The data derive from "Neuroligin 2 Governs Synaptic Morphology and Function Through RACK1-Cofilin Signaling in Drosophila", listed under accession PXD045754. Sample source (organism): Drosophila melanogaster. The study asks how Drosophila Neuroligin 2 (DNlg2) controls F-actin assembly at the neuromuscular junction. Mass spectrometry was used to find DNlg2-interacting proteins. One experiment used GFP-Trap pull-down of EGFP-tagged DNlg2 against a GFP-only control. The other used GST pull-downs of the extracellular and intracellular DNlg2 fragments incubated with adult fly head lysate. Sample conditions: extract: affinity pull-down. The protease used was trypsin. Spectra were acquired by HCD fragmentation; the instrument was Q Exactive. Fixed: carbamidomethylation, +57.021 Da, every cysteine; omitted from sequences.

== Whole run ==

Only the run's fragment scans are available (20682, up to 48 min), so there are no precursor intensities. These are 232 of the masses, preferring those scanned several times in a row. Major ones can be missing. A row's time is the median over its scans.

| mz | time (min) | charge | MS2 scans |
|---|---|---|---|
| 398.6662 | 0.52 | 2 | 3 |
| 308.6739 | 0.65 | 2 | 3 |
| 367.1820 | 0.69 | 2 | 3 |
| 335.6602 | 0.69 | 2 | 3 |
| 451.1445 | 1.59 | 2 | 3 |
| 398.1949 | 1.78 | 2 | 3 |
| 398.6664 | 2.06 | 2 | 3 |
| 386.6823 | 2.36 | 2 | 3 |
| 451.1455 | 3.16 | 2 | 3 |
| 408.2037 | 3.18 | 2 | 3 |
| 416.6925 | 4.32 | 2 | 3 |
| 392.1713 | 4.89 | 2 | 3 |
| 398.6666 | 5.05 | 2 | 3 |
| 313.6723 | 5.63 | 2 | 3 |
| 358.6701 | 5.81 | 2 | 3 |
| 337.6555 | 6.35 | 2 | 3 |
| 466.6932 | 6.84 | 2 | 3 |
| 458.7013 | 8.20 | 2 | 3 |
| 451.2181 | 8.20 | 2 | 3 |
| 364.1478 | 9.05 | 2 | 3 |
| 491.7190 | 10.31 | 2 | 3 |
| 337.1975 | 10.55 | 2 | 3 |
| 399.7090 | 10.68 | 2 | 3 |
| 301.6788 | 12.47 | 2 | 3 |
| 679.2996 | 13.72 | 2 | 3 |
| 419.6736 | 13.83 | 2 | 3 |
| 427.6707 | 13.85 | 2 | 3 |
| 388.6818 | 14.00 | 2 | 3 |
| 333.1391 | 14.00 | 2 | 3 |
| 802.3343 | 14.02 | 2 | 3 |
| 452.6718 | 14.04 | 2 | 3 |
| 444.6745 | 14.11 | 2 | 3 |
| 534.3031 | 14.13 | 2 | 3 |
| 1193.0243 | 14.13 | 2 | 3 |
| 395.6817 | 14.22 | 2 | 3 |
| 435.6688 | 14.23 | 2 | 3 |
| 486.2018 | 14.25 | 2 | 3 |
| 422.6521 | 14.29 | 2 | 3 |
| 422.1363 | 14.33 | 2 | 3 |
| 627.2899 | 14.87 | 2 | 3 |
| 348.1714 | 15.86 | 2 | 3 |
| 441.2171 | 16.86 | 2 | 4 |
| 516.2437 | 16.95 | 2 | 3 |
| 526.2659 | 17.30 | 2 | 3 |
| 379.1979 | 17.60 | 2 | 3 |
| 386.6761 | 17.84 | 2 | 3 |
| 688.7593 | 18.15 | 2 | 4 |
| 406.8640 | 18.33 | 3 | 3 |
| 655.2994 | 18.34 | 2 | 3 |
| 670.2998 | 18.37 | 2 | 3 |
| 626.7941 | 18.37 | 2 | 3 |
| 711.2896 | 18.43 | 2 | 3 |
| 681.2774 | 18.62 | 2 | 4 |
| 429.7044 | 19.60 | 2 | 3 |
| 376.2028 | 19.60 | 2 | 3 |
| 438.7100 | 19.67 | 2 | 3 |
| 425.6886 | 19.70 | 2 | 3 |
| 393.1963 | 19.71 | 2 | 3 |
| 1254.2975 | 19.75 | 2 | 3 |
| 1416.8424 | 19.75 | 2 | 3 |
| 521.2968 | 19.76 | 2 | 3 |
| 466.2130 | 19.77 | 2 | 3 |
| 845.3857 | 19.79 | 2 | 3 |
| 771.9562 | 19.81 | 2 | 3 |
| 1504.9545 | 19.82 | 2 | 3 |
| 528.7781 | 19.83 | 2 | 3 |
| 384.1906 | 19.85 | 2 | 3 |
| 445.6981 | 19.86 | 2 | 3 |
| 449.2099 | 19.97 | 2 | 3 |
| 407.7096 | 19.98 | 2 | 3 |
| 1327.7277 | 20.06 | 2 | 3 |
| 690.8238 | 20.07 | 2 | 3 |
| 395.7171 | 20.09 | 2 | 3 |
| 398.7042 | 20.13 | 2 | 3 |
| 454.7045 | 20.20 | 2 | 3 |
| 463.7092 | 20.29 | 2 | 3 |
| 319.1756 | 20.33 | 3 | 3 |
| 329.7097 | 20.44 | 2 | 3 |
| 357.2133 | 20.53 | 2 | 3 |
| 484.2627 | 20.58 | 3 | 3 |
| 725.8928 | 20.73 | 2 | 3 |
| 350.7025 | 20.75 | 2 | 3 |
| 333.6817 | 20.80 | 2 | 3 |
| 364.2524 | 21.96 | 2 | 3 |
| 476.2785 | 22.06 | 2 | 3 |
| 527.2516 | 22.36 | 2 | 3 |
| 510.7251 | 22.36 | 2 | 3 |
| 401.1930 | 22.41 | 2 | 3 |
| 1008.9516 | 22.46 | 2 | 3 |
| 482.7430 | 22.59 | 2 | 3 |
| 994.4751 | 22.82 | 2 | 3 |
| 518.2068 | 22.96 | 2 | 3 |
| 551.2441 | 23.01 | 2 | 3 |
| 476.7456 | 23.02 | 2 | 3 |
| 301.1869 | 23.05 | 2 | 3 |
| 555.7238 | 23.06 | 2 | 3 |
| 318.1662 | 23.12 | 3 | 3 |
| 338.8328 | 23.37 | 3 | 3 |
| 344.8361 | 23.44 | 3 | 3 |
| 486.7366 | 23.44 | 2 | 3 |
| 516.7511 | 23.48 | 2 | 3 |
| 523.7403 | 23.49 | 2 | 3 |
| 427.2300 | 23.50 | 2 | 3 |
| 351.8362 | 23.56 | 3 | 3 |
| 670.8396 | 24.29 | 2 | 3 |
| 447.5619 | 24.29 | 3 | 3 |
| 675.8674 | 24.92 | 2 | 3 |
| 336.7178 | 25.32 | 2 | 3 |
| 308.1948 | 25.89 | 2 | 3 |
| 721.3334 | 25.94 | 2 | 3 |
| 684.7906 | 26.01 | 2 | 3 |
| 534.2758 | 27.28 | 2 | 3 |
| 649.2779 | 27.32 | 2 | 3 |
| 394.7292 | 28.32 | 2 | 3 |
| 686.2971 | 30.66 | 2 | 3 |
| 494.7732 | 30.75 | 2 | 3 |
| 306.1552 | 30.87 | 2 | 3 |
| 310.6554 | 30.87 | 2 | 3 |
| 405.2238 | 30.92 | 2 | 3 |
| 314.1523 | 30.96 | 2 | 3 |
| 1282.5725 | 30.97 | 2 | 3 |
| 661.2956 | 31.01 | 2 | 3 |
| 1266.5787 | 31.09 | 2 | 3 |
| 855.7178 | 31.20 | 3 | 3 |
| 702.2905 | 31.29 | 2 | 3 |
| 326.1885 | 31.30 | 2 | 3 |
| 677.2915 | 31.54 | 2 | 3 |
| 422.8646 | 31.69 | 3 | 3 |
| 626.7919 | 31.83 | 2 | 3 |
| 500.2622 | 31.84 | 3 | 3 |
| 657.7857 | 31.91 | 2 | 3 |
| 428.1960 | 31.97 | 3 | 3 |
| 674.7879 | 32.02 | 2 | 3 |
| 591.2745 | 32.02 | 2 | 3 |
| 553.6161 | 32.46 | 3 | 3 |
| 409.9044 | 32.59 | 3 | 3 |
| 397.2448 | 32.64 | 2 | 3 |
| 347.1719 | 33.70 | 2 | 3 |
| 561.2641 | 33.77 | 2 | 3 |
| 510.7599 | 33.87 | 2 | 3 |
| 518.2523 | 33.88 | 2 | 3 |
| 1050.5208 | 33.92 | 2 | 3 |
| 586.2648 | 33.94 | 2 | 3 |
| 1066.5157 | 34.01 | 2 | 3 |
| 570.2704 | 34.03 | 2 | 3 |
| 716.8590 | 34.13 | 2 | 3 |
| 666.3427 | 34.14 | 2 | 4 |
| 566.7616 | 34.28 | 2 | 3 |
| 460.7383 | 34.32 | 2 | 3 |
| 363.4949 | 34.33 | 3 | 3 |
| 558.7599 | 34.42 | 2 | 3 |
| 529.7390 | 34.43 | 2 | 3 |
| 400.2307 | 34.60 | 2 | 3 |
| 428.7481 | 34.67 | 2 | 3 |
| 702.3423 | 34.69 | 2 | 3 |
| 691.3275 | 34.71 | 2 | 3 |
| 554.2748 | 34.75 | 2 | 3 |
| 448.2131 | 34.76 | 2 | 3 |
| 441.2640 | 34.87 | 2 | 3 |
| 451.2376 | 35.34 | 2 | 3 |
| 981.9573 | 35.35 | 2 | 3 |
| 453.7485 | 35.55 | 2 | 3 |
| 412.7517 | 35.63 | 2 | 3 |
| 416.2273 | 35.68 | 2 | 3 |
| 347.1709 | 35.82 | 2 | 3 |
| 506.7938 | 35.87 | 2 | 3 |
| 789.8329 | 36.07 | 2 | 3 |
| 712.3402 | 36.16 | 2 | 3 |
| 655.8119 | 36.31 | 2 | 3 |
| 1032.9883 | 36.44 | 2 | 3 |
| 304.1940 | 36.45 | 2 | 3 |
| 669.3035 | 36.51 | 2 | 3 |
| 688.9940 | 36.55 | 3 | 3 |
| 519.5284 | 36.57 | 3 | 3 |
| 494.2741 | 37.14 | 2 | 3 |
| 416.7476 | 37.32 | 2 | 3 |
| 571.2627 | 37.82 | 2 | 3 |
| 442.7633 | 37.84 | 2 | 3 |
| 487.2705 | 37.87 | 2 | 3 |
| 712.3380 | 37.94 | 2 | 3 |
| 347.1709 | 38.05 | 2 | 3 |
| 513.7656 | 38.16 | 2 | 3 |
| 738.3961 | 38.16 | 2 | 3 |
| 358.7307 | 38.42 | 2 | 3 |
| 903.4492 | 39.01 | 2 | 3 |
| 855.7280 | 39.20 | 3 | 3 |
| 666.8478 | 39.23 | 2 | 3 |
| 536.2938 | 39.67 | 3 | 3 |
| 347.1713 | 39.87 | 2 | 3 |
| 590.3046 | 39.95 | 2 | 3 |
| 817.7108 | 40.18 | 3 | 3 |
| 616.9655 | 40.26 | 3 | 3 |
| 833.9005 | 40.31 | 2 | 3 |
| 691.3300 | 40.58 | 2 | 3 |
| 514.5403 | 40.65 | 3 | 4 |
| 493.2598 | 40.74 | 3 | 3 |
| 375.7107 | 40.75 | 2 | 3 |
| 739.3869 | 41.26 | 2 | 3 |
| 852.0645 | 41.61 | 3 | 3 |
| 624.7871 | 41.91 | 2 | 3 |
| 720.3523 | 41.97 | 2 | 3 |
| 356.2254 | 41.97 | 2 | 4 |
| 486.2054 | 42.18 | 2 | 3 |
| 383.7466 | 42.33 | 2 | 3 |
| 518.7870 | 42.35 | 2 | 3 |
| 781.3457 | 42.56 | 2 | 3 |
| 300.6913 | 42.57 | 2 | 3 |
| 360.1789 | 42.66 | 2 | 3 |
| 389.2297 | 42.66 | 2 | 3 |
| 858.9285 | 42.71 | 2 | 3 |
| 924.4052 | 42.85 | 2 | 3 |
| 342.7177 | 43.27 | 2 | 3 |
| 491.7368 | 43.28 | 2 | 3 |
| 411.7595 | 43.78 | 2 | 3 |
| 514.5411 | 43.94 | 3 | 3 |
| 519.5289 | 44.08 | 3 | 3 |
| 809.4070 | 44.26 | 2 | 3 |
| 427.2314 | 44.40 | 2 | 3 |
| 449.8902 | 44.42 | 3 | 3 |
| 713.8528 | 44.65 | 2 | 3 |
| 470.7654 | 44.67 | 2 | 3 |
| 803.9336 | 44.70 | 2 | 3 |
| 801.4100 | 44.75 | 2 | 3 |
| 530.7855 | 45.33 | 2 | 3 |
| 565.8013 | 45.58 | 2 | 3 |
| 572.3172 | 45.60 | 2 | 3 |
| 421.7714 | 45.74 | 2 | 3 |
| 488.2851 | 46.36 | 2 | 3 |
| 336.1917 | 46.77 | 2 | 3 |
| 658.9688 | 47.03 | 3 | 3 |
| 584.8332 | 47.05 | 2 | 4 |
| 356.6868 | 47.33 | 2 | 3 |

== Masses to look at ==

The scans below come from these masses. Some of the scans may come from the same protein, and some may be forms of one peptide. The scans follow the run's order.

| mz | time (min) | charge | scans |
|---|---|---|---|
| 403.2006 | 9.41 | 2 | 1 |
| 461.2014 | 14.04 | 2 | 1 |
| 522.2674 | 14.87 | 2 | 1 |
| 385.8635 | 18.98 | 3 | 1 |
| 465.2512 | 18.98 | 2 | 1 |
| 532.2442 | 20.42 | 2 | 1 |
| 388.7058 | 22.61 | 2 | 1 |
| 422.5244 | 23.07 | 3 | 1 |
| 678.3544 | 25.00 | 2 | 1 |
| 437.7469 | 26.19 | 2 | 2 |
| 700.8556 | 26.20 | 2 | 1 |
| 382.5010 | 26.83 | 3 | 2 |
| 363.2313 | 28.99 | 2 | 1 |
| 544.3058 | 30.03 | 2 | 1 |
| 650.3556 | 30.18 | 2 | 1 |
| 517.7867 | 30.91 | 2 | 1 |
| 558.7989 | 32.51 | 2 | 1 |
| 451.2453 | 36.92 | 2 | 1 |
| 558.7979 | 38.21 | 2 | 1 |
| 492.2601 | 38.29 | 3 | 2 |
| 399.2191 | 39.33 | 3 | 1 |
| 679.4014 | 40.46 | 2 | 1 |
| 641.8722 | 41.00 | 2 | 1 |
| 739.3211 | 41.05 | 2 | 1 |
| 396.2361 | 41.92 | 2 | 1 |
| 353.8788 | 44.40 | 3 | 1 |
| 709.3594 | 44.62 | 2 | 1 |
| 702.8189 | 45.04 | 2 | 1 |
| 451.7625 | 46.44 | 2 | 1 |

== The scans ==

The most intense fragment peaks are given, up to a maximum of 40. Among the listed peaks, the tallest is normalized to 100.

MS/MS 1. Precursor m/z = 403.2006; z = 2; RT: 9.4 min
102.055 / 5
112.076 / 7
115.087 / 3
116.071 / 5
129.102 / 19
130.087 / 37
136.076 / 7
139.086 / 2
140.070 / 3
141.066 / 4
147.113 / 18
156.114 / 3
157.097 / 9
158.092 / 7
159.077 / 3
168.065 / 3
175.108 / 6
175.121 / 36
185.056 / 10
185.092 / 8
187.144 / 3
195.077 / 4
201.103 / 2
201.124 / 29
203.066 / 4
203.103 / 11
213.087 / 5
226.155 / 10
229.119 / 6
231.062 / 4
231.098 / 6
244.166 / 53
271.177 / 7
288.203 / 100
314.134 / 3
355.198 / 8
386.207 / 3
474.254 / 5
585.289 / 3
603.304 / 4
Sequence: TTETEPK
Posterior probability: 0.98
Other contenders: none
From: Elongation factor 1-alpha 2 (eEF1alpha2, P05303)
Matched peaks: 102.055 [E immonium] | 129.102 [y1-H2O] | 130.087 [y1-NH3] | 147.113 [y1] | 175.108 [a2] | 185.092 [b2-H2O] | 203.103 [b2] | 226.155 [y2-H2O] | 229.119 [y4-NH3++] | 244.166 [y2] | 314.134 [b3-H2O] | 355.198 [y3-H2O] | 474.254 [y4] | 585.289 [y5-H2O] | 603.304 [y5]

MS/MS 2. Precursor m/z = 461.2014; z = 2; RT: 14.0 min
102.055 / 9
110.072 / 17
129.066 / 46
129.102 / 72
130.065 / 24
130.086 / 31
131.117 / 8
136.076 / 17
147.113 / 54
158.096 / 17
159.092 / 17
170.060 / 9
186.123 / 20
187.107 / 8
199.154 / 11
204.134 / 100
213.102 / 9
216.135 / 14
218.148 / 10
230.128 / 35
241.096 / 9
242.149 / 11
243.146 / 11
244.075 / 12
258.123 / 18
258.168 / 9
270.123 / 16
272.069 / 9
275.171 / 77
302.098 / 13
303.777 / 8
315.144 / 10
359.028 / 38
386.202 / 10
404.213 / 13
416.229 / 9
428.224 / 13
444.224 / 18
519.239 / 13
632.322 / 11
Sequence: ECLDEGAK
Posterior probability: 0.98
Other contenders: none
From: Methionine aminopeptidase (MAP1A, Q9VC48)
Matched peaks: 102.055 [a1] | 129.102 [y1-H2O] | 130.086 [y1-NH3] | 147.113 [y1] | 218.148 [y2] | 272.069 [b2-H2O] | 275.171 [y3] | 302.098 [DEG internal] | 386.202 [y4-H2O] | 404.213 [y4] | 519.239 [y5] | 632.322 [y6]

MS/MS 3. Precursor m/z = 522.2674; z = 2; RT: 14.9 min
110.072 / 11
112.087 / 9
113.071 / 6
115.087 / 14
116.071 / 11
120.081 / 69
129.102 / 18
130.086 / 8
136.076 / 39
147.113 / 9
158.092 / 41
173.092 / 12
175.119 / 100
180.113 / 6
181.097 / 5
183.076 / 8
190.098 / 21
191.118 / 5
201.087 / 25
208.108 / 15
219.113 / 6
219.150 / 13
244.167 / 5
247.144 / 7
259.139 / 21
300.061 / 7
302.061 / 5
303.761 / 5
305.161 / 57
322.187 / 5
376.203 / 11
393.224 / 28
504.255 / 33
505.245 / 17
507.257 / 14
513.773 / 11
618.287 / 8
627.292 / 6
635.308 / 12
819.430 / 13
Sequence: unidentified

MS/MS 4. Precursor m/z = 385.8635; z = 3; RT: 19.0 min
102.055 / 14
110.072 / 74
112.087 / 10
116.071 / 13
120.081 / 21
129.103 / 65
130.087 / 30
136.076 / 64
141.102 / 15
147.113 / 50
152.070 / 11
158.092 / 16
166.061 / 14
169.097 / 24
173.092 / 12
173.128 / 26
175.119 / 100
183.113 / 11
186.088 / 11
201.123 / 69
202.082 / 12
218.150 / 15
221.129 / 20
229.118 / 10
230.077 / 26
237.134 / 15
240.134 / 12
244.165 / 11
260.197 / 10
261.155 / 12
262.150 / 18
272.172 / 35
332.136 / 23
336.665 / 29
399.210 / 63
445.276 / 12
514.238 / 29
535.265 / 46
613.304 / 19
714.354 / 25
Sequence: VNDLTVDHSR
Posterior probability: 0.99
Other contenders: none
From: Staphylococcal nuclease domain-containing protein 1 (Tudor-SN, Q9W0S7)
Matched peaks: 110.072 [H immonium] | 112.087 [R-NH3 immonium] | 158.092 [y1-NH3] | 175.119 [y1] | 262.150 [y2] | 399.210 [y3] | 514.238 [y4] | 613.304 [y5] | 714.354 [y6]

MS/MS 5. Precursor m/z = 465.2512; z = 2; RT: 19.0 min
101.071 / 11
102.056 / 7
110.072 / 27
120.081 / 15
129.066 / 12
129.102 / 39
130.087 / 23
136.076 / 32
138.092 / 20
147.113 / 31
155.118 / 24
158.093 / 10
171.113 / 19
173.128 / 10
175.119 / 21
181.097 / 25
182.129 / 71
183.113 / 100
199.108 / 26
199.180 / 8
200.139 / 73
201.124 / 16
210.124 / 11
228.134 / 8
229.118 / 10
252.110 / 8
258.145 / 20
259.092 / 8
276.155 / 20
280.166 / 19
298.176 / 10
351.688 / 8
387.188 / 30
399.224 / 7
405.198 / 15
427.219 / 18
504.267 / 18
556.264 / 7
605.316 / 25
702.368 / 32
Sequence: QVPTVEEK
Posterior probability: 0.99
Other contenders: none
From: GH05406p (mRpS30, Q9VXP3)
Matched peaks: 101.071 [a1] | 102.056 [E immonium] | 129.102 [y1-H2O] | 130.087 [y1-NH3] | 147.113 [y1] | 200.139 [a2] | 210.124 [b2-H2O] | 228.134 [b2] | 258.145 [y2-H2O] | 276.155 [y2] | 280.166 [VPT-H2O internal] | 298.176 [VPT internal] | 351.688 [y6++] | 387.188 [y3-H2O] | 405.198 [y3] | 427.219 [PTVE internal] | 504.267 [y4] | 556.264 [PTVEE internal] | 605.316 [y5] | 702.368 [y6]

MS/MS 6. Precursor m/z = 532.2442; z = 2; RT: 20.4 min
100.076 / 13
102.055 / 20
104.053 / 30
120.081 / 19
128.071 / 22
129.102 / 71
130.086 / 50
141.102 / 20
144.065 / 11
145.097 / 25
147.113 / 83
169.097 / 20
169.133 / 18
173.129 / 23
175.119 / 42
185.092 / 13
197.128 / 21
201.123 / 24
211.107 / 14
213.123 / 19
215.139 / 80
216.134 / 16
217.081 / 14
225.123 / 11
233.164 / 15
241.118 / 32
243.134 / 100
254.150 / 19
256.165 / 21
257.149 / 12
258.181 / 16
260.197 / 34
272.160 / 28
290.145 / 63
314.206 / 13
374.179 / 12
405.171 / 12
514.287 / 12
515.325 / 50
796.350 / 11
Sequence: not identified

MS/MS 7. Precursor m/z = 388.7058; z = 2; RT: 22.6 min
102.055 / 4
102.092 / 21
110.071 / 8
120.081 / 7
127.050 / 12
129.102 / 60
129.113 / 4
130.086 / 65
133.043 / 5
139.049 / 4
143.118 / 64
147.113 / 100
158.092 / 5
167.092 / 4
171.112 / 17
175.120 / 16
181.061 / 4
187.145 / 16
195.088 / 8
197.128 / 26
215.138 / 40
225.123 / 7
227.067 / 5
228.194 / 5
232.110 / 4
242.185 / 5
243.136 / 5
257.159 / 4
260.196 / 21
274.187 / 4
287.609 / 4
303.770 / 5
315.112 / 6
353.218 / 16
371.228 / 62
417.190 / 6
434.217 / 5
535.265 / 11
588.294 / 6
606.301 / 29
Sequence: GLATCVR
Posterior probability: 0.99
Other contenders: none
From: Staphylococcal nuclease domain-containing protein 1 (Tudor-SN, Q9W0S7)
Matched peaks: 129.113 [R immonium] | 133.043 [C(cam) immonium] | 143.118 [a2] | 158.092 [y1-NH3] | 171.112 [b2] | 175.120 [y1] | 257.159 [y2-NH3] | 274.187 [y2] | 417.190 [y3-NH3] | 434.217 [y3] | 535.265 [y4] | 588.294 [y5-H2O] | 606.301 [y5]

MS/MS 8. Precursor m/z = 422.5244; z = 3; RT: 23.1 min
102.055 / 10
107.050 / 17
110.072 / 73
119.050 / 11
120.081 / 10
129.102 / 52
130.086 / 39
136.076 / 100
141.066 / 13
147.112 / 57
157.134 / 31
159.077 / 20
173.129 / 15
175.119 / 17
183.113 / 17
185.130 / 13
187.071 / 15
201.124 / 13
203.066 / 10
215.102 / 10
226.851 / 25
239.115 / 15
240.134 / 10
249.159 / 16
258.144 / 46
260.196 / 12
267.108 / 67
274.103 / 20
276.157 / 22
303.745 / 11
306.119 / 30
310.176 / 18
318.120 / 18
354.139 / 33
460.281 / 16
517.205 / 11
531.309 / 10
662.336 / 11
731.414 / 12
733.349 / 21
Sequence: HESYSSDALEK
Posterior probability: 0.99
Other contenders: none
From: DNA-binding protein modulo (mod, P13469)
Matched peaks: 102.055 [E immonium] | 110.072 [H immonium] | 129.102 [y1-H2O] | 130.086 [y1-NH3] | 136.076 [Y immonium] | 147.112 [y1] | 157.134 [AL-CO internal] | 159.077 [DA-CO internal] | 185.130 [AL internal] | 187.071 [DA internal] | 203.066 [SD internal] | 239.115 [a2] | 258.144 [y2-H2O] | 267.108 [b2] | 274.103 [SDA internal] | 276.157 [y2] | 354.139 [b3] | 460.281 [y4] | 517.205 [b4] | 662.336 [y6]

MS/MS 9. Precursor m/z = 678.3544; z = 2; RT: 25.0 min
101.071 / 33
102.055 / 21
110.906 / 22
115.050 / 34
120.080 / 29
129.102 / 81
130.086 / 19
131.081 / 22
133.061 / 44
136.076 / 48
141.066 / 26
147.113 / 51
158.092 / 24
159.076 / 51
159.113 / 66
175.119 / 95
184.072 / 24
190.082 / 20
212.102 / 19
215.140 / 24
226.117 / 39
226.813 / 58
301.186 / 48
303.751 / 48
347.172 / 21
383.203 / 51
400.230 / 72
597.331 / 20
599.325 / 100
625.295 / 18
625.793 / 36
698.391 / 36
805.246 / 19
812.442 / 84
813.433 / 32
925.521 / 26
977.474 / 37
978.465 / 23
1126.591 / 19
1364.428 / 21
Sequence: ASASNLNVAQPQR
Posterior probability: 0.99
Other contenders: none
From: SD27034p (CG6613-RA, B5X548)
Matched peaks: 101.071 [Q immonium] | 131.081 [a2] | 141.066 [b2-H2O] | 158.092 [y1-NH3] | 159.076 [b2] | 175.119 [y1] | 212.102 [b3-H2O] | 226.117 [QP internal] | 383.203 [y3-NH3] | 400.230 [y3] | 599.325 [y5] | 698.391 [y6] | 812.442 [y7] | 925.521 [y8] | 1126.591 [y10]

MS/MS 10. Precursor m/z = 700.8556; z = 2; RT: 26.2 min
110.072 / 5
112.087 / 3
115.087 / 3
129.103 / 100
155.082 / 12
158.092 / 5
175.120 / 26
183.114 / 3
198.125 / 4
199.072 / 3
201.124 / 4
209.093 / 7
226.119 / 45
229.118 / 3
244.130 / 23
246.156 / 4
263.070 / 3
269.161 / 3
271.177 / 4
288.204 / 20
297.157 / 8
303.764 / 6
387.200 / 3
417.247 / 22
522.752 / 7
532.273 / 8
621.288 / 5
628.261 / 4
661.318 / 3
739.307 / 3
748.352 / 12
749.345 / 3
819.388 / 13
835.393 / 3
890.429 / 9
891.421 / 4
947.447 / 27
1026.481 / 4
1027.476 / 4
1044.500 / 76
Sequence: IDKPGAASEDELR
Posterior probability: 0.99
Other contenders: none
From: small monomeric GTPase (Sar1, Q9NFN8)
Matched peaks: 112.087 [R-NH3 immonium] | 155.082 [PG internal] | 158.092 [y1-NH3] | 175.120 [y1] | 201.124 [a2] | 226.119 [PGA internal] | 229.118 [b2] | 244.130 [DK internal] | 271.177 [y2-NH3] | 288.204 [y2] | 297.157 [PGAA internal] | 417.247 [y3] | 522.752 [y10++] | 532.273 [y4] | 661.318 [y5] | 748.352 [y6] | 819.388 [y7] | 890.429 [y8] | 947.447 [y9] | 1026.481 [y10-H2O] | 1027.476 [y10-NH3] | 1044.500 [y10]

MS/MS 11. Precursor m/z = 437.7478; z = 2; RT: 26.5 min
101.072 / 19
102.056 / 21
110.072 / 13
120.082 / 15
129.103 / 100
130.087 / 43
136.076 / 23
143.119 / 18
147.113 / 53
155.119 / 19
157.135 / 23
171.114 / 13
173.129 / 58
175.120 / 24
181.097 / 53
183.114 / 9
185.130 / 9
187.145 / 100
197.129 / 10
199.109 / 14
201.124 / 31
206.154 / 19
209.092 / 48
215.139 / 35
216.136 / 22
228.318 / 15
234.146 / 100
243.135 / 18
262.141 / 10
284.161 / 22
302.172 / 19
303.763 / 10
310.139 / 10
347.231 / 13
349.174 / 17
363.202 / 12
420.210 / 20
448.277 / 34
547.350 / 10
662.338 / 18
Sequence: EPTVTISK
Posterior probability: 0.99
Other contenders: none
From: Thioredoxin domain-containing protein 5 homolog (prtp, Q9VYV3)
Matched peaks: 102.056 [a1] | 129.103 [y1-H2O] | 130.087 [y1-NH3] | 147.113 [y1] | 199.109 [a2] | 209.092 [b2-H2O] | 216.136 [y2-H2O] | 234.146 [y2] | 284.161 [TVT-H2O internal] | 302.172 [TVT internal] | 310.139 [b3-H2O] | 347.231 [y3] | 448.277 [y4] | 547.350 [y5]

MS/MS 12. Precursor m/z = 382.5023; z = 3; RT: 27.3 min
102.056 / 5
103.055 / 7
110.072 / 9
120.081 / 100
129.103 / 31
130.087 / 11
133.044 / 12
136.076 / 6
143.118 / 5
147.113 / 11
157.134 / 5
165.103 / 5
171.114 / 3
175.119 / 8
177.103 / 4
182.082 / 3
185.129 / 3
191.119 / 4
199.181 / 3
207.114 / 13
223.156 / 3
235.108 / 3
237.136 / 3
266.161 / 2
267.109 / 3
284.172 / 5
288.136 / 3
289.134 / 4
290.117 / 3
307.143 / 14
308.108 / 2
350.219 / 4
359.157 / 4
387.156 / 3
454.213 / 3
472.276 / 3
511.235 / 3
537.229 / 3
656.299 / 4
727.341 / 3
Sequence: FKDDEGFCK
Posterior probability: 0.99
Other contenders: none
From: DNA-binding protein modulo (mod, P13469)
Matched peaks: 102.056 [E immonium] | 120.081 [F immonium] | 129.103 [y1-H2O] | 130.087 [y1-NH3] | 133.044 [C(cam) immonium] | 147.113 [y1] | 289.134 [y2-H2O] | 290.117 [y2-NH3] | 307.143 [y2] | 308.108 [FC internal] | 359.157 [KDD internal] | 454.213 [y3] | 511.235 [y4]

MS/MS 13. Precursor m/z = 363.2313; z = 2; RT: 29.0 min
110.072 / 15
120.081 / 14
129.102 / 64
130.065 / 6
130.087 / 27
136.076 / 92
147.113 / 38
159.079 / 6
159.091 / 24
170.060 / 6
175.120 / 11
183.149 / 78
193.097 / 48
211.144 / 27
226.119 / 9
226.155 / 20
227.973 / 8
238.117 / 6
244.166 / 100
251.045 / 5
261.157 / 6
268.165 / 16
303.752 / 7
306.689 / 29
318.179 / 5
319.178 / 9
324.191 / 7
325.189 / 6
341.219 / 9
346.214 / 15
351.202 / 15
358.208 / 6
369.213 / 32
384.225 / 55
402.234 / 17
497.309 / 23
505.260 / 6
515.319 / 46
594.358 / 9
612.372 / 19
Sequence: IPLGTPK
Posterior probability: 0.98
Other contenders: none
From: DNA-binding protein modulo (mod, P13469)
Matched peaks: 129.102 [y1-H2O] | 130.087 [y1-NH3] | 147.113 [y1] | 183.149 [a2] | 211.144 [b2] | 226.155 [y2-H2O] | 244.166 [y2] | 268.165 [PLG internal] | 306.689 [y6++] | 369.213 [PLGT internal] | 384.225 [y4-H2O] | 402.234 [y4] | 497.309 [y5-H2O] | 515.319 [y5] | 594.358 [y6-H2O] | 612.372 [y6]

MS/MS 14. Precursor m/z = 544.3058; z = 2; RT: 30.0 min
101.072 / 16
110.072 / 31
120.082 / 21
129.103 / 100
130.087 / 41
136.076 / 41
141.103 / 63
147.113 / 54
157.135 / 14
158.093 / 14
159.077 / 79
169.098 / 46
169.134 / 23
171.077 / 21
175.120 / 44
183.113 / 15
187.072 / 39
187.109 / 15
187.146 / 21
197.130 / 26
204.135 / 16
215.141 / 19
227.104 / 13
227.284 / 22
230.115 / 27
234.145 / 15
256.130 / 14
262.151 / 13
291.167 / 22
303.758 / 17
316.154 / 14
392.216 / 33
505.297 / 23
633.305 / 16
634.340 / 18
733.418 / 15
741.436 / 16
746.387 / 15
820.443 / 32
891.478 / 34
Sequence: VPASVEITGSK
Posterior probability: 0.99
Other contenders: none
From: protein-serine/threonine phosphatase (PpD3, Q9VH81)
Matched peaks: 129.103 [y1-H2O] | 130.087 [y1-NH3] | 147.113 [y1] | 169.134 [a2] | 197.130 [b2] | 234.145 [y2] | 256.130 [PAS internal] | 291.167 [y3] | 316.154 [SVE internal] | 392.216 [y4] | 505.297 [y5] | 634.340 [y6] | 733.418 [y7] | 820.443 [y8] | 891.478 [y9]

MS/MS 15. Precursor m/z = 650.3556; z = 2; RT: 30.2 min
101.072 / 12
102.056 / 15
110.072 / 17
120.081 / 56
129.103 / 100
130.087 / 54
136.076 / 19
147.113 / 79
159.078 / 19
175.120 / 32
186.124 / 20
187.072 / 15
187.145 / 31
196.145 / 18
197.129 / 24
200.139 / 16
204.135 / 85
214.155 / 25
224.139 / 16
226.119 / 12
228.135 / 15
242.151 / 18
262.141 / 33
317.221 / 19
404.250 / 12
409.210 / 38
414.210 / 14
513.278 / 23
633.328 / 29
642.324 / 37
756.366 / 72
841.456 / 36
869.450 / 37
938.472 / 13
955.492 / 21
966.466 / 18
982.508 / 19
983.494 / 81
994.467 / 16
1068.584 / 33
Sequence: REQVENLNIGK
Posterior probability: 0.99
Other contenders: none
From: Thioredoxin domain-containing protein 5 homolog (prtp, Q9VYV3)
Matched peaks: 101.072 [Q immonium] | 102.056 [E immonium] | 129.103 [y1-H2O] | 130.087 [y1-NH3] | 147.113 [y1] | 186.124 [y2-H2O] | 200.139 [QV-CO internal] | 204.135 [y2] | 228.135 [QV internal] | 317.221 [y3] | 414.210 [b3] | 513.278 [b4] | 642.324 [b5] | 756.366 [b6] | 841.456 [a7] | 869.450 [b7] | 955.492 [a8] | 966.466 [b8-NH3] | 983.494 [b8]

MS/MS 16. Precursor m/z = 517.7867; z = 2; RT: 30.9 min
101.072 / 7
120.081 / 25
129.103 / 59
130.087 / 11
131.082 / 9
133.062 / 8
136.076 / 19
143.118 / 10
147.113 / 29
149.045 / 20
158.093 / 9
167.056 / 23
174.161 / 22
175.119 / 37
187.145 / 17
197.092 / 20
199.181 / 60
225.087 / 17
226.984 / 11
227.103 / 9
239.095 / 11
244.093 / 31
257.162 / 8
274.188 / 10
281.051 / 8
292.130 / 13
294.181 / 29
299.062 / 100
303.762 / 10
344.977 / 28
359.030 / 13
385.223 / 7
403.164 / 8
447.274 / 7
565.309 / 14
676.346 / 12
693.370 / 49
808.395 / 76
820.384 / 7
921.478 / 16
Sequence: IIDQYQVR
Posterior probability: 0.99
Other contenders: none
From: Acyl-CoA synthetase short-chain family member 3, mitochondrial (Dmel\CG6432, Q9VC92)
Matched peaks: 101.072 [Q immonium] | 136.076 [Y immonium] | 158.093 [y1-NH3] | 175.119 [y1] | 199.181 [a2] | 257.162 [y2-NH3] | 274.188 [y2] | 385.223 [y3-NH3] | 565.309 [y4] | 676.346 [y5-NH3] | 693.370 [y5] | 808.395 [y6] | 921.478 [y7]

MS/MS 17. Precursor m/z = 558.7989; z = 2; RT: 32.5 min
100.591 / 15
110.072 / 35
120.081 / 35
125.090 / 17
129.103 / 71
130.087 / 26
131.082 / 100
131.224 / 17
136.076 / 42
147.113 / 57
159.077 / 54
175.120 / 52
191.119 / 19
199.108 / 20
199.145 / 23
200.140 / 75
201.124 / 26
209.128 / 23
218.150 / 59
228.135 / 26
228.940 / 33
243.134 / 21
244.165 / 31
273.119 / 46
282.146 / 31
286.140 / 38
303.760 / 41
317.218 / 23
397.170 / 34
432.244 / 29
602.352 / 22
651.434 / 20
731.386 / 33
Sequence: SANIEAVDVAK
Posterior probability: 0.99
Other contenders: none
From: Glycine cleavage system P protein (Gldc, Q9VH09)
Matched peaks: 129.103 [y1-H2O] | 130.087 [y1-NH3] | 131.082 [a2] | 147.113 [y1] | 159.077 [b2] | 200.140 [y2-H2O] | 201.124 [y2-NH3] | 218.150 [y2] | 273.119 [b3] | 286.140 [AVD internal] | 317.218 [y3] | 432.244 [y4] | 602.352 [y6] | 731.386 [y7]

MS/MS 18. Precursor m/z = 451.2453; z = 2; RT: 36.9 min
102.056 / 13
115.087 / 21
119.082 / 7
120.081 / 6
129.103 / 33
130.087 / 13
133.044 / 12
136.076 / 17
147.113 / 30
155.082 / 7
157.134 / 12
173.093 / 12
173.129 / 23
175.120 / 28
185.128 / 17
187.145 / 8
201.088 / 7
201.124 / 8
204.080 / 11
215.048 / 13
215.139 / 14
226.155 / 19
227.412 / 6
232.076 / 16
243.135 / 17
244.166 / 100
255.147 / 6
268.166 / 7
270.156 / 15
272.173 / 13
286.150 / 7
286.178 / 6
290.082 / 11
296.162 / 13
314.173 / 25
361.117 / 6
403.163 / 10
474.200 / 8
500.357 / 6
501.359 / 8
Sequence: ACEIAIPK
Posterior probability: 0.99
Other contenders: none
From: FI03275p (CG32164-RA, B5RIL6)
Matched peaks: 102.056 [E immonium] | 129.103 [y1-H2O] | 130.087 [y1-NH3] | 133.044 [C(cam) immonium] | 147.113 [y1] | 204.080 [a2] | 226.155 [y2-H2O] | 232.076 [b2] | 244.166 [y2] | 296.162 [EIA-H2O internal] | 314.173 [EIA internal] | 361.117 [b3] | 403.163 [CEI internal] | 474.200 [b4]

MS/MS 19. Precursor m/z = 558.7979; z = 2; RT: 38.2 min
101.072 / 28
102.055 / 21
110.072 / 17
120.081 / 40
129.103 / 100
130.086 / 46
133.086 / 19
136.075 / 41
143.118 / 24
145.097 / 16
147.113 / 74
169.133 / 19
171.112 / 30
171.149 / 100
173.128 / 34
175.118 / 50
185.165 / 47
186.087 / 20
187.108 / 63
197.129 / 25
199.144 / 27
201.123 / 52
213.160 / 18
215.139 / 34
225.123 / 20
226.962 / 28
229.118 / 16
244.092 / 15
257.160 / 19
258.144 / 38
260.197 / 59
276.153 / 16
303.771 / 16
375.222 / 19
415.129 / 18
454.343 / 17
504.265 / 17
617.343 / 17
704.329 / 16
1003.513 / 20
Sequence: LGGGQSLEDLK
Posterior probability: 0.99
Other contenders: none
From: Glycine cleavage system P protein (Gldc, Q9VH09)
Matched peaks: 101.072 [Q immonium] | 102.055 [E immonium] | 129.103 [y1-H2O] | 130.086 [y1-NH3] | 143.118 [a2] | 147.113 [y1] | 171.112 [b2] | 260.197 [y2] | 375.222 [y3] | 504.265 [y4] | 617.343 [y5] | 1003.513 [y10]

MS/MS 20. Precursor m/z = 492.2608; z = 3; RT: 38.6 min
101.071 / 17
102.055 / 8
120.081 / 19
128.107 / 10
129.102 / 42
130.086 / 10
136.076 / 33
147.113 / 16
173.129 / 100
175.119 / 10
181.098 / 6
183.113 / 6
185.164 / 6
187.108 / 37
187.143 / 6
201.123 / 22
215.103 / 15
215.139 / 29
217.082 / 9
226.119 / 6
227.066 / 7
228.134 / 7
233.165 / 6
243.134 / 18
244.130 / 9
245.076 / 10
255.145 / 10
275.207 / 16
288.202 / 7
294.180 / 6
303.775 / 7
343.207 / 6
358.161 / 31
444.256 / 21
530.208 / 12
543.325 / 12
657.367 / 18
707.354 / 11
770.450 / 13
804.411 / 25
Sequence: TVLEDLPSETDKK
Posterior probability: 0.90
Other contenders: none
From: GH05406p (mRpS30, Q9VXP3)
Matched peaks: 102.055 [E immonium] | 129.102 [y1-H2O] | 130.086 [y1-NH3] | 147.113 [y1] | 173.129 [a2] | 183.113 [b2-H2O] | 187.108 [y3-NH3++] | 201.123 [b2] | 275.207 [y2] | 358.161 [LED internal] | 530.208 [PSETD internal] | 707.354 [y6] | 804.411 [y7]
Another precursor seems to contribute: DVLNVTAPR (2+), giving 175.119 [y1] | 215.103 [b2] | 343.207 [y3] | 444.256 [y4] | 543.325 [y5] | 657.367 [y6] | 770.450 [y7]

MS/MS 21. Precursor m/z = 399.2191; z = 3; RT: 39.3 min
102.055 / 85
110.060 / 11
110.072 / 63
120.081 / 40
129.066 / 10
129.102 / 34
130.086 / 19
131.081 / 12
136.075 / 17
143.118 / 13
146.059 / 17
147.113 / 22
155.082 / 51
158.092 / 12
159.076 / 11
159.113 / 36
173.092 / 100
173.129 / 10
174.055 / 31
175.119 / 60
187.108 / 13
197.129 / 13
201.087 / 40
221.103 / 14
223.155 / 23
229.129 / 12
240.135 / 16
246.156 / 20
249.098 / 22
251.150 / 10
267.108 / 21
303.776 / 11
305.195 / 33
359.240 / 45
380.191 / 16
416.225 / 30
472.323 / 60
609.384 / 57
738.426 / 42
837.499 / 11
Sequence: AEASVEHILAR
Posterior probability: 0.99
Other contenders: none
From: Glycine cleavage system P protein (Gldc, Q9VH09)
Matched peaks: 102.055 [E immonium] | 110.072 [H immonium] | 131.081 [AS-CO internal] | 158.092 [y1-NH3] | 159.076 [AS internal] | 159.113 [SV-CO internal] | 173.092 [a2] | 175.119 [y1] | 187.108 [SV internal] | 201.087 [b2] | 223.155 [HI-CO internal] | 229.129 [y2-NH3] | 246.156 [y2] | 249.098 [EH-H2O internal] | 251.150 [HI internal] | 267.108 [EH internal] | 305.195 [y5++] | 359.240 [y3] | 380.191 [EHI internal] | 472.323 [y4] | 609.384 [y5] | 738.426 [y6] | 837.499 [y7]

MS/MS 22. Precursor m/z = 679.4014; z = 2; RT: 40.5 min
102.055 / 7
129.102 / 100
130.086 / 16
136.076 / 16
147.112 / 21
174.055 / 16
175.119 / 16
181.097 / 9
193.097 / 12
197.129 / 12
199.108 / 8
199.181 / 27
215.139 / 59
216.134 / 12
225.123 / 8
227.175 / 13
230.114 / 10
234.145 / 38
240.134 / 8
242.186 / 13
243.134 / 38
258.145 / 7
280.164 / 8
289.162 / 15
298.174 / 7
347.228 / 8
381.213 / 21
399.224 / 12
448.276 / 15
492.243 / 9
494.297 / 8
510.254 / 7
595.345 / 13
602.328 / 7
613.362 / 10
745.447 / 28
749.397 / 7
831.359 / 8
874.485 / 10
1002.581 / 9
Compared with scan 11, the neutral mass is about 483.31 Da heavier. The peaks in common include that scan's y1, y2, y3 and y4.
Sequence: ELIKEPTVTISK
Posterior probability: 0.99
Other contenders: none
From: Thioredoxin domain-containing protein 5 homolog (prtp, Q9VYV3)
Matched peaks: 102.055 [a1] | 129.102 [y1-H2O] | 130.086 [y1-NH3] | 147.112 [y1] | 181.097 [PT-H2O internal] | 199.108 [PT internal] | 199.181 [LI-CO internal] | 215.139 [a2] | 216.134 [y2-H2O] | 225.123 [b2-H2O] | 227.175 [LI internal] | 234.145 [y2] | 240.134 [KE-H2O internal] | 242.186 [IK internal] | 243.134 [b2] | 258.145 [KE internal] | 280.164 [PTV-H2O internal] | 298.174 [PTV internal] | 347.228 [y3] | 399.224 [PTVT internal] | 448.276 [y4] | 595.345 [b5-H2O] | 745.447 [y7] | 874.485 [y8] | 1002.581 [y9]

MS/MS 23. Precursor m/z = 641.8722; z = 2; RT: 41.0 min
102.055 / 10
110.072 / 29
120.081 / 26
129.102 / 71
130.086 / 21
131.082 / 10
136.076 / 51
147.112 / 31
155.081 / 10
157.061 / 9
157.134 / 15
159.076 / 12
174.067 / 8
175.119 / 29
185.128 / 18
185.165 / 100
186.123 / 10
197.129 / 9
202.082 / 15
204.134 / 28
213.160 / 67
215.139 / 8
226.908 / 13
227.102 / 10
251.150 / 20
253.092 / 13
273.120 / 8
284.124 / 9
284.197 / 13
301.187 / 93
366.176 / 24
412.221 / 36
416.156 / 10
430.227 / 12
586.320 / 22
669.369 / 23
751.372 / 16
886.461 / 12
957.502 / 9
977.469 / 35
Sequence: LVIASNVGVEPGK
Posterior probability: 0.99
Other contenders: none
From: Acyl-CoA synthetase short-chain family member 3, mitochondrial (Dmel\CG6432, Q9VC92)
Matched peaks: 102.055 [E immonium] | 129.102 [y1-H2O] | 130.086 [y1-NH3] | 131.082 [AS-CO internal] | 147.112 [y1] | 155.081 [PG internal] | 157.134 [IA-CO internal] | 159.076 [AS internal] | 185.128 [IA internal] | 185.165 [a2] | 186.123 [y2-H2O] | 202.082 [SN internal] | 204.134 [y2] | 213.160 [b2] | 227.102 [EP internal] | 273.120 [ASN internal] | 284.124 [EPG internal] | 284.197 [VIA internal] | 301.187 [y3] | 412.221 [y4-H2O] | 430.227 [y4] | 586.320 [y6] | 886.461 [y9] | 957.502 [y10]

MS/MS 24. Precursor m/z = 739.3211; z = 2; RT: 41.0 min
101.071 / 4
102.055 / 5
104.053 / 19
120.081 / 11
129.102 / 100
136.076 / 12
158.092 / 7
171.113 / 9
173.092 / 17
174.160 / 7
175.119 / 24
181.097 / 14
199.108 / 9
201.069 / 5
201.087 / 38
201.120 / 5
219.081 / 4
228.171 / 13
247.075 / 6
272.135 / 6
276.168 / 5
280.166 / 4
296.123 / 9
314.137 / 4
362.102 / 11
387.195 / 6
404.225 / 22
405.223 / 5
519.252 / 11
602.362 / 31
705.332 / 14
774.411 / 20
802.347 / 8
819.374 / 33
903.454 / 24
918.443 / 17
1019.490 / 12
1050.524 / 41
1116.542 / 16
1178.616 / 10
Sequence: MDDPTVNWDQTR
Posterior probability: 0.99
Other contenders: none
From: Elongation factor 1 alpha-like factor (eRF3, P91944)
Matched peaks: 101.071 [Q immonium] | 104.053 [M immonium] | 158.092 [y1-NH3] | 175.119 [y1] | 219.081 [a2] | 247.075 [b2] | 276.168 [y2] | 296.123 [DPT-H2O internal] | 314.137 [DPT internal] | 362.102 [b3] | 387.195 [y3-NH3] | 404.225 [y3] | 519.252 [y4] | 705.332 [y5] | 802.347 [y6-NH3] | 819.374 [y6] | 918.443 [y7] | 1019.490 [y8] | 1116.542 [y9]
Another precursor seems to contribute: AEVKFEGDTLVNR (2+), giving 201.087 [b2] | 602.362 [y5] | 774.411 [y7] | 903.454 [y8] | 1050.524 [y9] | 1178.616 [y10]

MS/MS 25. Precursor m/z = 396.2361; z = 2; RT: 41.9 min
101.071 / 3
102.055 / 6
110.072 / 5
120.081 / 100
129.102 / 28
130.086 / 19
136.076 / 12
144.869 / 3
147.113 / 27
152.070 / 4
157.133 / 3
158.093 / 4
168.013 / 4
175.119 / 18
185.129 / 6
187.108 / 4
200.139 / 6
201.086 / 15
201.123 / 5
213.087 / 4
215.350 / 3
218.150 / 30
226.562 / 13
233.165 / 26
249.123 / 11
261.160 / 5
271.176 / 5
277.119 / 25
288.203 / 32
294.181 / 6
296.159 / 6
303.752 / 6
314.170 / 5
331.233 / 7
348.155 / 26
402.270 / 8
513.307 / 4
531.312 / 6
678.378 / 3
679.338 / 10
Sequence: LFEAIAK
Posterior probability: 0.99
Other contenders: none
From: Aminopeptidase (CG5839, Q8MRN5)
Matched peaks: 102.055 [E immonium] | 120.081 [F immonium] | 129.102 [y1-H2O] | 130.086 [y1-NH3] | 147.113 [y1] | 157.133 [AI-CO internal] | 185.129 [AI internal] | 200.139 [y2-H2O] | 201.086 [EA internal] | 201.123 [y2-NH3] | 218.150 [y2] | 233.165 [a2] | 249.123 [FE-CO internal] | 261.160 [b2] | 277.119 [FE internal] | 296.159 [EAI-H2O internal] | 314.170 [EAI internal] | 331.233 [y3] | 348.155 [FEA internal] | 402.270 [y4] | 513.307 [y5-H2O] | 531.312 [y5] | 678.378 [y6]

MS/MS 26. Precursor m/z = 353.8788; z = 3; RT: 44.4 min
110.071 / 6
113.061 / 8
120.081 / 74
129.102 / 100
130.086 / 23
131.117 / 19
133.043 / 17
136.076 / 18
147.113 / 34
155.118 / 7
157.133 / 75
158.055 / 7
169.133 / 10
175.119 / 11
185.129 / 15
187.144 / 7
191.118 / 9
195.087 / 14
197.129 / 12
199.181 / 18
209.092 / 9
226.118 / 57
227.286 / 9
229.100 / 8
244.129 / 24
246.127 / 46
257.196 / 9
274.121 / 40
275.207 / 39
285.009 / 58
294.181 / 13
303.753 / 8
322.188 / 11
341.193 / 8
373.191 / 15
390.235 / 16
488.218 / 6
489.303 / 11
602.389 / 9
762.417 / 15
Sequence: ALICLVDKK
Posterior probability: 0.99
Other contenders: none
From: Elongation factor 1 alpha-like factor (eRF3, P91944)
Matched peaks: 129.102 [y1-H2O] | 130.086 [y1-NH3] | 133.043 [C(cam) immonium] | 147.113 [y1] | 157.133 [a2] | 185.129 [b2] | 257.196 [y2-H2O] | 275.207 [y2] | 373.191 [CLV internal] | 390.235 [y3] | 488.218 [CLVD internal] | 489.303 [y4] | 602.389 [y5] | 762.417 [y6]

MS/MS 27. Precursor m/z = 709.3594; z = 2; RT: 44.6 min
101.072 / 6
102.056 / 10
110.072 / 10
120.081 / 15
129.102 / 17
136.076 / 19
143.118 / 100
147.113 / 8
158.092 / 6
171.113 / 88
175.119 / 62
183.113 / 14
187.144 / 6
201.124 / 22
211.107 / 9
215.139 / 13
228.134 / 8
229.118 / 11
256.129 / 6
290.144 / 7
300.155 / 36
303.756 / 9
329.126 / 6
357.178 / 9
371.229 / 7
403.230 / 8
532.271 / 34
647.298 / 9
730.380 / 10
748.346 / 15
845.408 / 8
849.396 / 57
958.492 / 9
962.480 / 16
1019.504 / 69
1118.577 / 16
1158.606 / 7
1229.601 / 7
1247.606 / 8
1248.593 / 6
Sequence: AVEVGITTDELDR
Posterior probability: 0.99
Other contenders: none
From: Methionine aminopeptidase (MAP1A, Q9VC48)
Matched peaks: 102.056 [E immonium] | 143.118 [a2] | 158.092 [y1-NH3] | 171.113 [b2] | 175.119 [y1] | 187.144 [IT-CO internal] | 201.124 [VE-CO internal] | 211.107 [VE-H2O internal] | 215.139 [IT internal] | 229.118 [VE internal] | 290.144 [y2] | 300.155 [b3] | 371.229 [VGIT internal] | 403.230 [y3] | 532.271 [y4] | 647.298 [y5] | 748.346 [y6] | 849.396 [y7] | 962.480 [y8] | 1019.504 [y9] | 1118.577 [y10] | 1229.601 [y11-H2O] | 1247.606 [y11]

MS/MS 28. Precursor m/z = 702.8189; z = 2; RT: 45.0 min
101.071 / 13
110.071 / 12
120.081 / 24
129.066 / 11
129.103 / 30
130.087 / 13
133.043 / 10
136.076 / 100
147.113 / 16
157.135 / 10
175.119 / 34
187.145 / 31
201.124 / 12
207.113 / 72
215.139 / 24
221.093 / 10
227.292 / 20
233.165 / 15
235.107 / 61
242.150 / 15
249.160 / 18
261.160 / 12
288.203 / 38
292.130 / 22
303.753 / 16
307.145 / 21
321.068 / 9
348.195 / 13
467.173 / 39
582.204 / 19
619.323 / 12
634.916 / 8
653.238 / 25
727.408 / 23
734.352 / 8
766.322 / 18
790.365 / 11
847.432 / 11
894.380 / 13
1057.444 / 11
Sequence: AYIYGALADCCK
Posterior probability: 0.99
Other contenders: none
From: FI03275p (CG32164-RA, B5RIL6)
Matched peaks: 101.071 [GA-CO internal] | 129.066 [GA internal] | 129.103 [y1-H2O] | 130.087 [y1-NH3] | 133.043 [C(cam) immonium] | 136.076 [Y immonium] | 147.113 [y1] | 207.113 [a2] | 221.093 [YG internal] | 235.107 [b2] | 242.150 [GAL internal] | 292.130 [YGA internal] | 307.145 [y2] | 321.068 [CC internal] | 348.195 [b3] | 467.173 [y3] | 582.204 [y4] | 653.238 [y5] | 766.322 [y6] | 894.380 [y8] | 1057.444 [y9]

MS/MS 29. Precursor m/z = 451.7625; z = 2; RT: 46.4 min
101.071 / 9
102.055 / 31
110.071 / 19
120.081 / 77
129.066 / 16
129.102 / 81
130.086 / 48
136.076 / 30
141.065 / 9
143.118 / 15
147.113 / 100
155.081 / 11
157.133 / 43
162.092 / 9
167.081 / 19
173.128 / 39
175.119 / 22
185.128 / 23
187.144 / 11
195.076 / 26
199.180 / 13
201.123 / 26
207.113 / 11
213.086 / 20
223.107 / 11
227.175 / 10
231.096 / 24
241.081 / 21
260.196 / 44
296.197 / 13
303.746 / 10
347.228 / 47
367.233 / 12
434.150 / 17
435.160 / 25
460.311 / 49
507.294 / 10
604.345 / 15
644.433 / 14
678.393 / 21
Sequence: EEAILSLK
Posterior probability: 0.99
Other contenders: none
From: FI03275p (CG32164-RA, B5RIL6)
Matched peaks: 102.055 [a1] | 129.102 [y1-H2O] | 130.086 [y1-NH3] | 147.113 [y1] | 231.096 [a2] | 241.081 [b2-H2O] | 260.196 [y2] | 347.228 [y3] | 460.311 [y4] | 644.433 [y6]

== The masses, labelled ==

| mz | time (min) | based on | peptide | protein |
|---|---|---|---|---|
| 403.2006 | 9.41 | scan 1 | TTETEPK | eEF1alpha2 |
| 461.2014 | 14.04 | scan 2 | ECLDEGAK | MAP1A |
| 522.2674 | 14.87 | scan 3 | unknown | - |
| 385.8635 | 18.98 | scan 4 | VNDLTVDHSR | Tudor-SN |
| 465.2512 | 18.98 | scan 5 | QVPTVEEK | mRpS30 |
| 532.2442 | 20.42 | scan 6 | unknown | - |
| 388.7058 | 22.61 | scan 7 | GLATCVR | Tudor-SN |
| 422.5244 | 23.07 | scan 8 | HESYSSDALEK | mod |
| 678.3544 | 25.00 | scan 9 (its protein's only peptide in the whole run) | ASASNLNVAQPQR | SD27034p (B5X548) (rests on one peptide) |
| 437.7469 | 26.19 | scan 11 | EPTVTISK | prtp |
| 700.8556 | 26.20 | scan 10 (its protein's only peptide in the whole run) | IDKPGAASEDELR | Sar1 (rests on one peptide) |
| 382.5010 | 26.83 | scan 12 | FKDDEGFCK | mod |
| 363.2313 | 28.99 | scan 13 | IPLGTPK | mod |
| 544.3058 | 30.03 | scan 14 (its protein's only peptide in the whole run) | VPASVEITGSK | PpD3 (rests on one peptide) |
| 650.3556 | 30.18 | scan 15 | REQVENLNIGK | prtp |
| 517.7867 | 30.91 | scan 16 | IIDQYQVR | Acyl-CoA synthetase short-chain family member 3, mitochondrial (Q9VC92) |
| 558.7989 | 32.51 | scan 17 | SANIEAVDVAK | Gldc |
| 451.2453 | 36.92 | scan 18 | ACEIAIPK | FI03275p (B5RIL6) |
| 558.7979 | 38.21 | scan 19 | LGGGQSLEDLK | Gldc |
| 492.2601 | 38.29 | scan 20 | TVLEDLPSETDKK | mRpS30 |
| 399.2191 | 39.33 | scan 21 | AEASVEHILAR | Gldc |
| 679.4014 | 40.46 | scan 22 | ELIKEPTVTISK | prtp |
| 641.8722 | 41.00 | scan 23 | LVIASNVGVEPGK | Acyl-CoA synthetase short-chain family member 3, mitochondrial (Q9VC92) |
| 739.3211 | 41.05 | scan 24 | MDDPTVNWDQTR | eRF3 |
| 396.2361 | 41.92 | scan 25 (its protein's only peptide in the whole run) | LFEAIAK | Aminopeptidase (Q8MRN5) (rests on one peptide) |
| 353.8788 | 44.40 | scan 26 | ALICLVDKK | eRF3 |
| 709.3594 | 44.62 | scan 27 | AVEVGITTDELDR | MAP1A |
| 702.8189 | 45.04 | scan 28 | AYIYGALADCCK | FI03275p (B5RIL6) |
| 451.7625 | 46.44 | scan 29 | EEAILSLK | FI03275p (B5RIL6) |

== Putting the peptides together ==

- Scans 2 and 27: 2 peptides of Methionine aminopeptidase (MAP1A, Q9VC48). These scans cover residues 135-155 of its 374 residues.
- Scans 4 and 7: 2 peptides of Staphylococcal nuclease domain-containing protein 1 (Tudor-SN, Q9W0S7). These scans cover residues 467-473 and 513-522 of its 926 residues.
- Scans 5 and 20: 2 peptides of GH05406p (mRpS30, Q9VXP3). These scans cover residues 60-67 and 103-115 of its 557 residues.
- Scans 8, 12 and 13: 3 peptides of DNA-binding protein modulo (mod, P13469). These scans cover residues 167-173, 350-360 and 460-468 of its 542 residues.
- Scans 11, 15 and 22: 3 peptides of Thioredoxin domain-containing protein 5 homolog (prtp, Q9VYV3). These scans cover residues 157-167 and 210-221 of its 416 residues.
- Scans 16 and 23: 2 peptides of Acyl-CoA synthetase short-chain family member 3, mitochondrial (Dmel\CG6432, Q9VC92). These scans cover residues 184-196 and 353-360 of its 674 residues.
- Scans 17, 19 and 21: 3 peptides of Glycine cleavage system P protein (Gldc, Q9VH09). These scans cover residues 416-426, 466-476 and 849-859 of its 985 residues.
- Scans 18, 28 and 29: 3 peptides of FI03275p (CG32164-RA, B5RIL6). These scans cover residues 721-728, 787-794 and 919-930 of its 1120 residues.
- Scans 24 and 26: 2 peptides of Elongation factor 1 alpha-like factor (eRF3, P91944). These scans cover residues 343-354 and 550-558 of its 619 residues.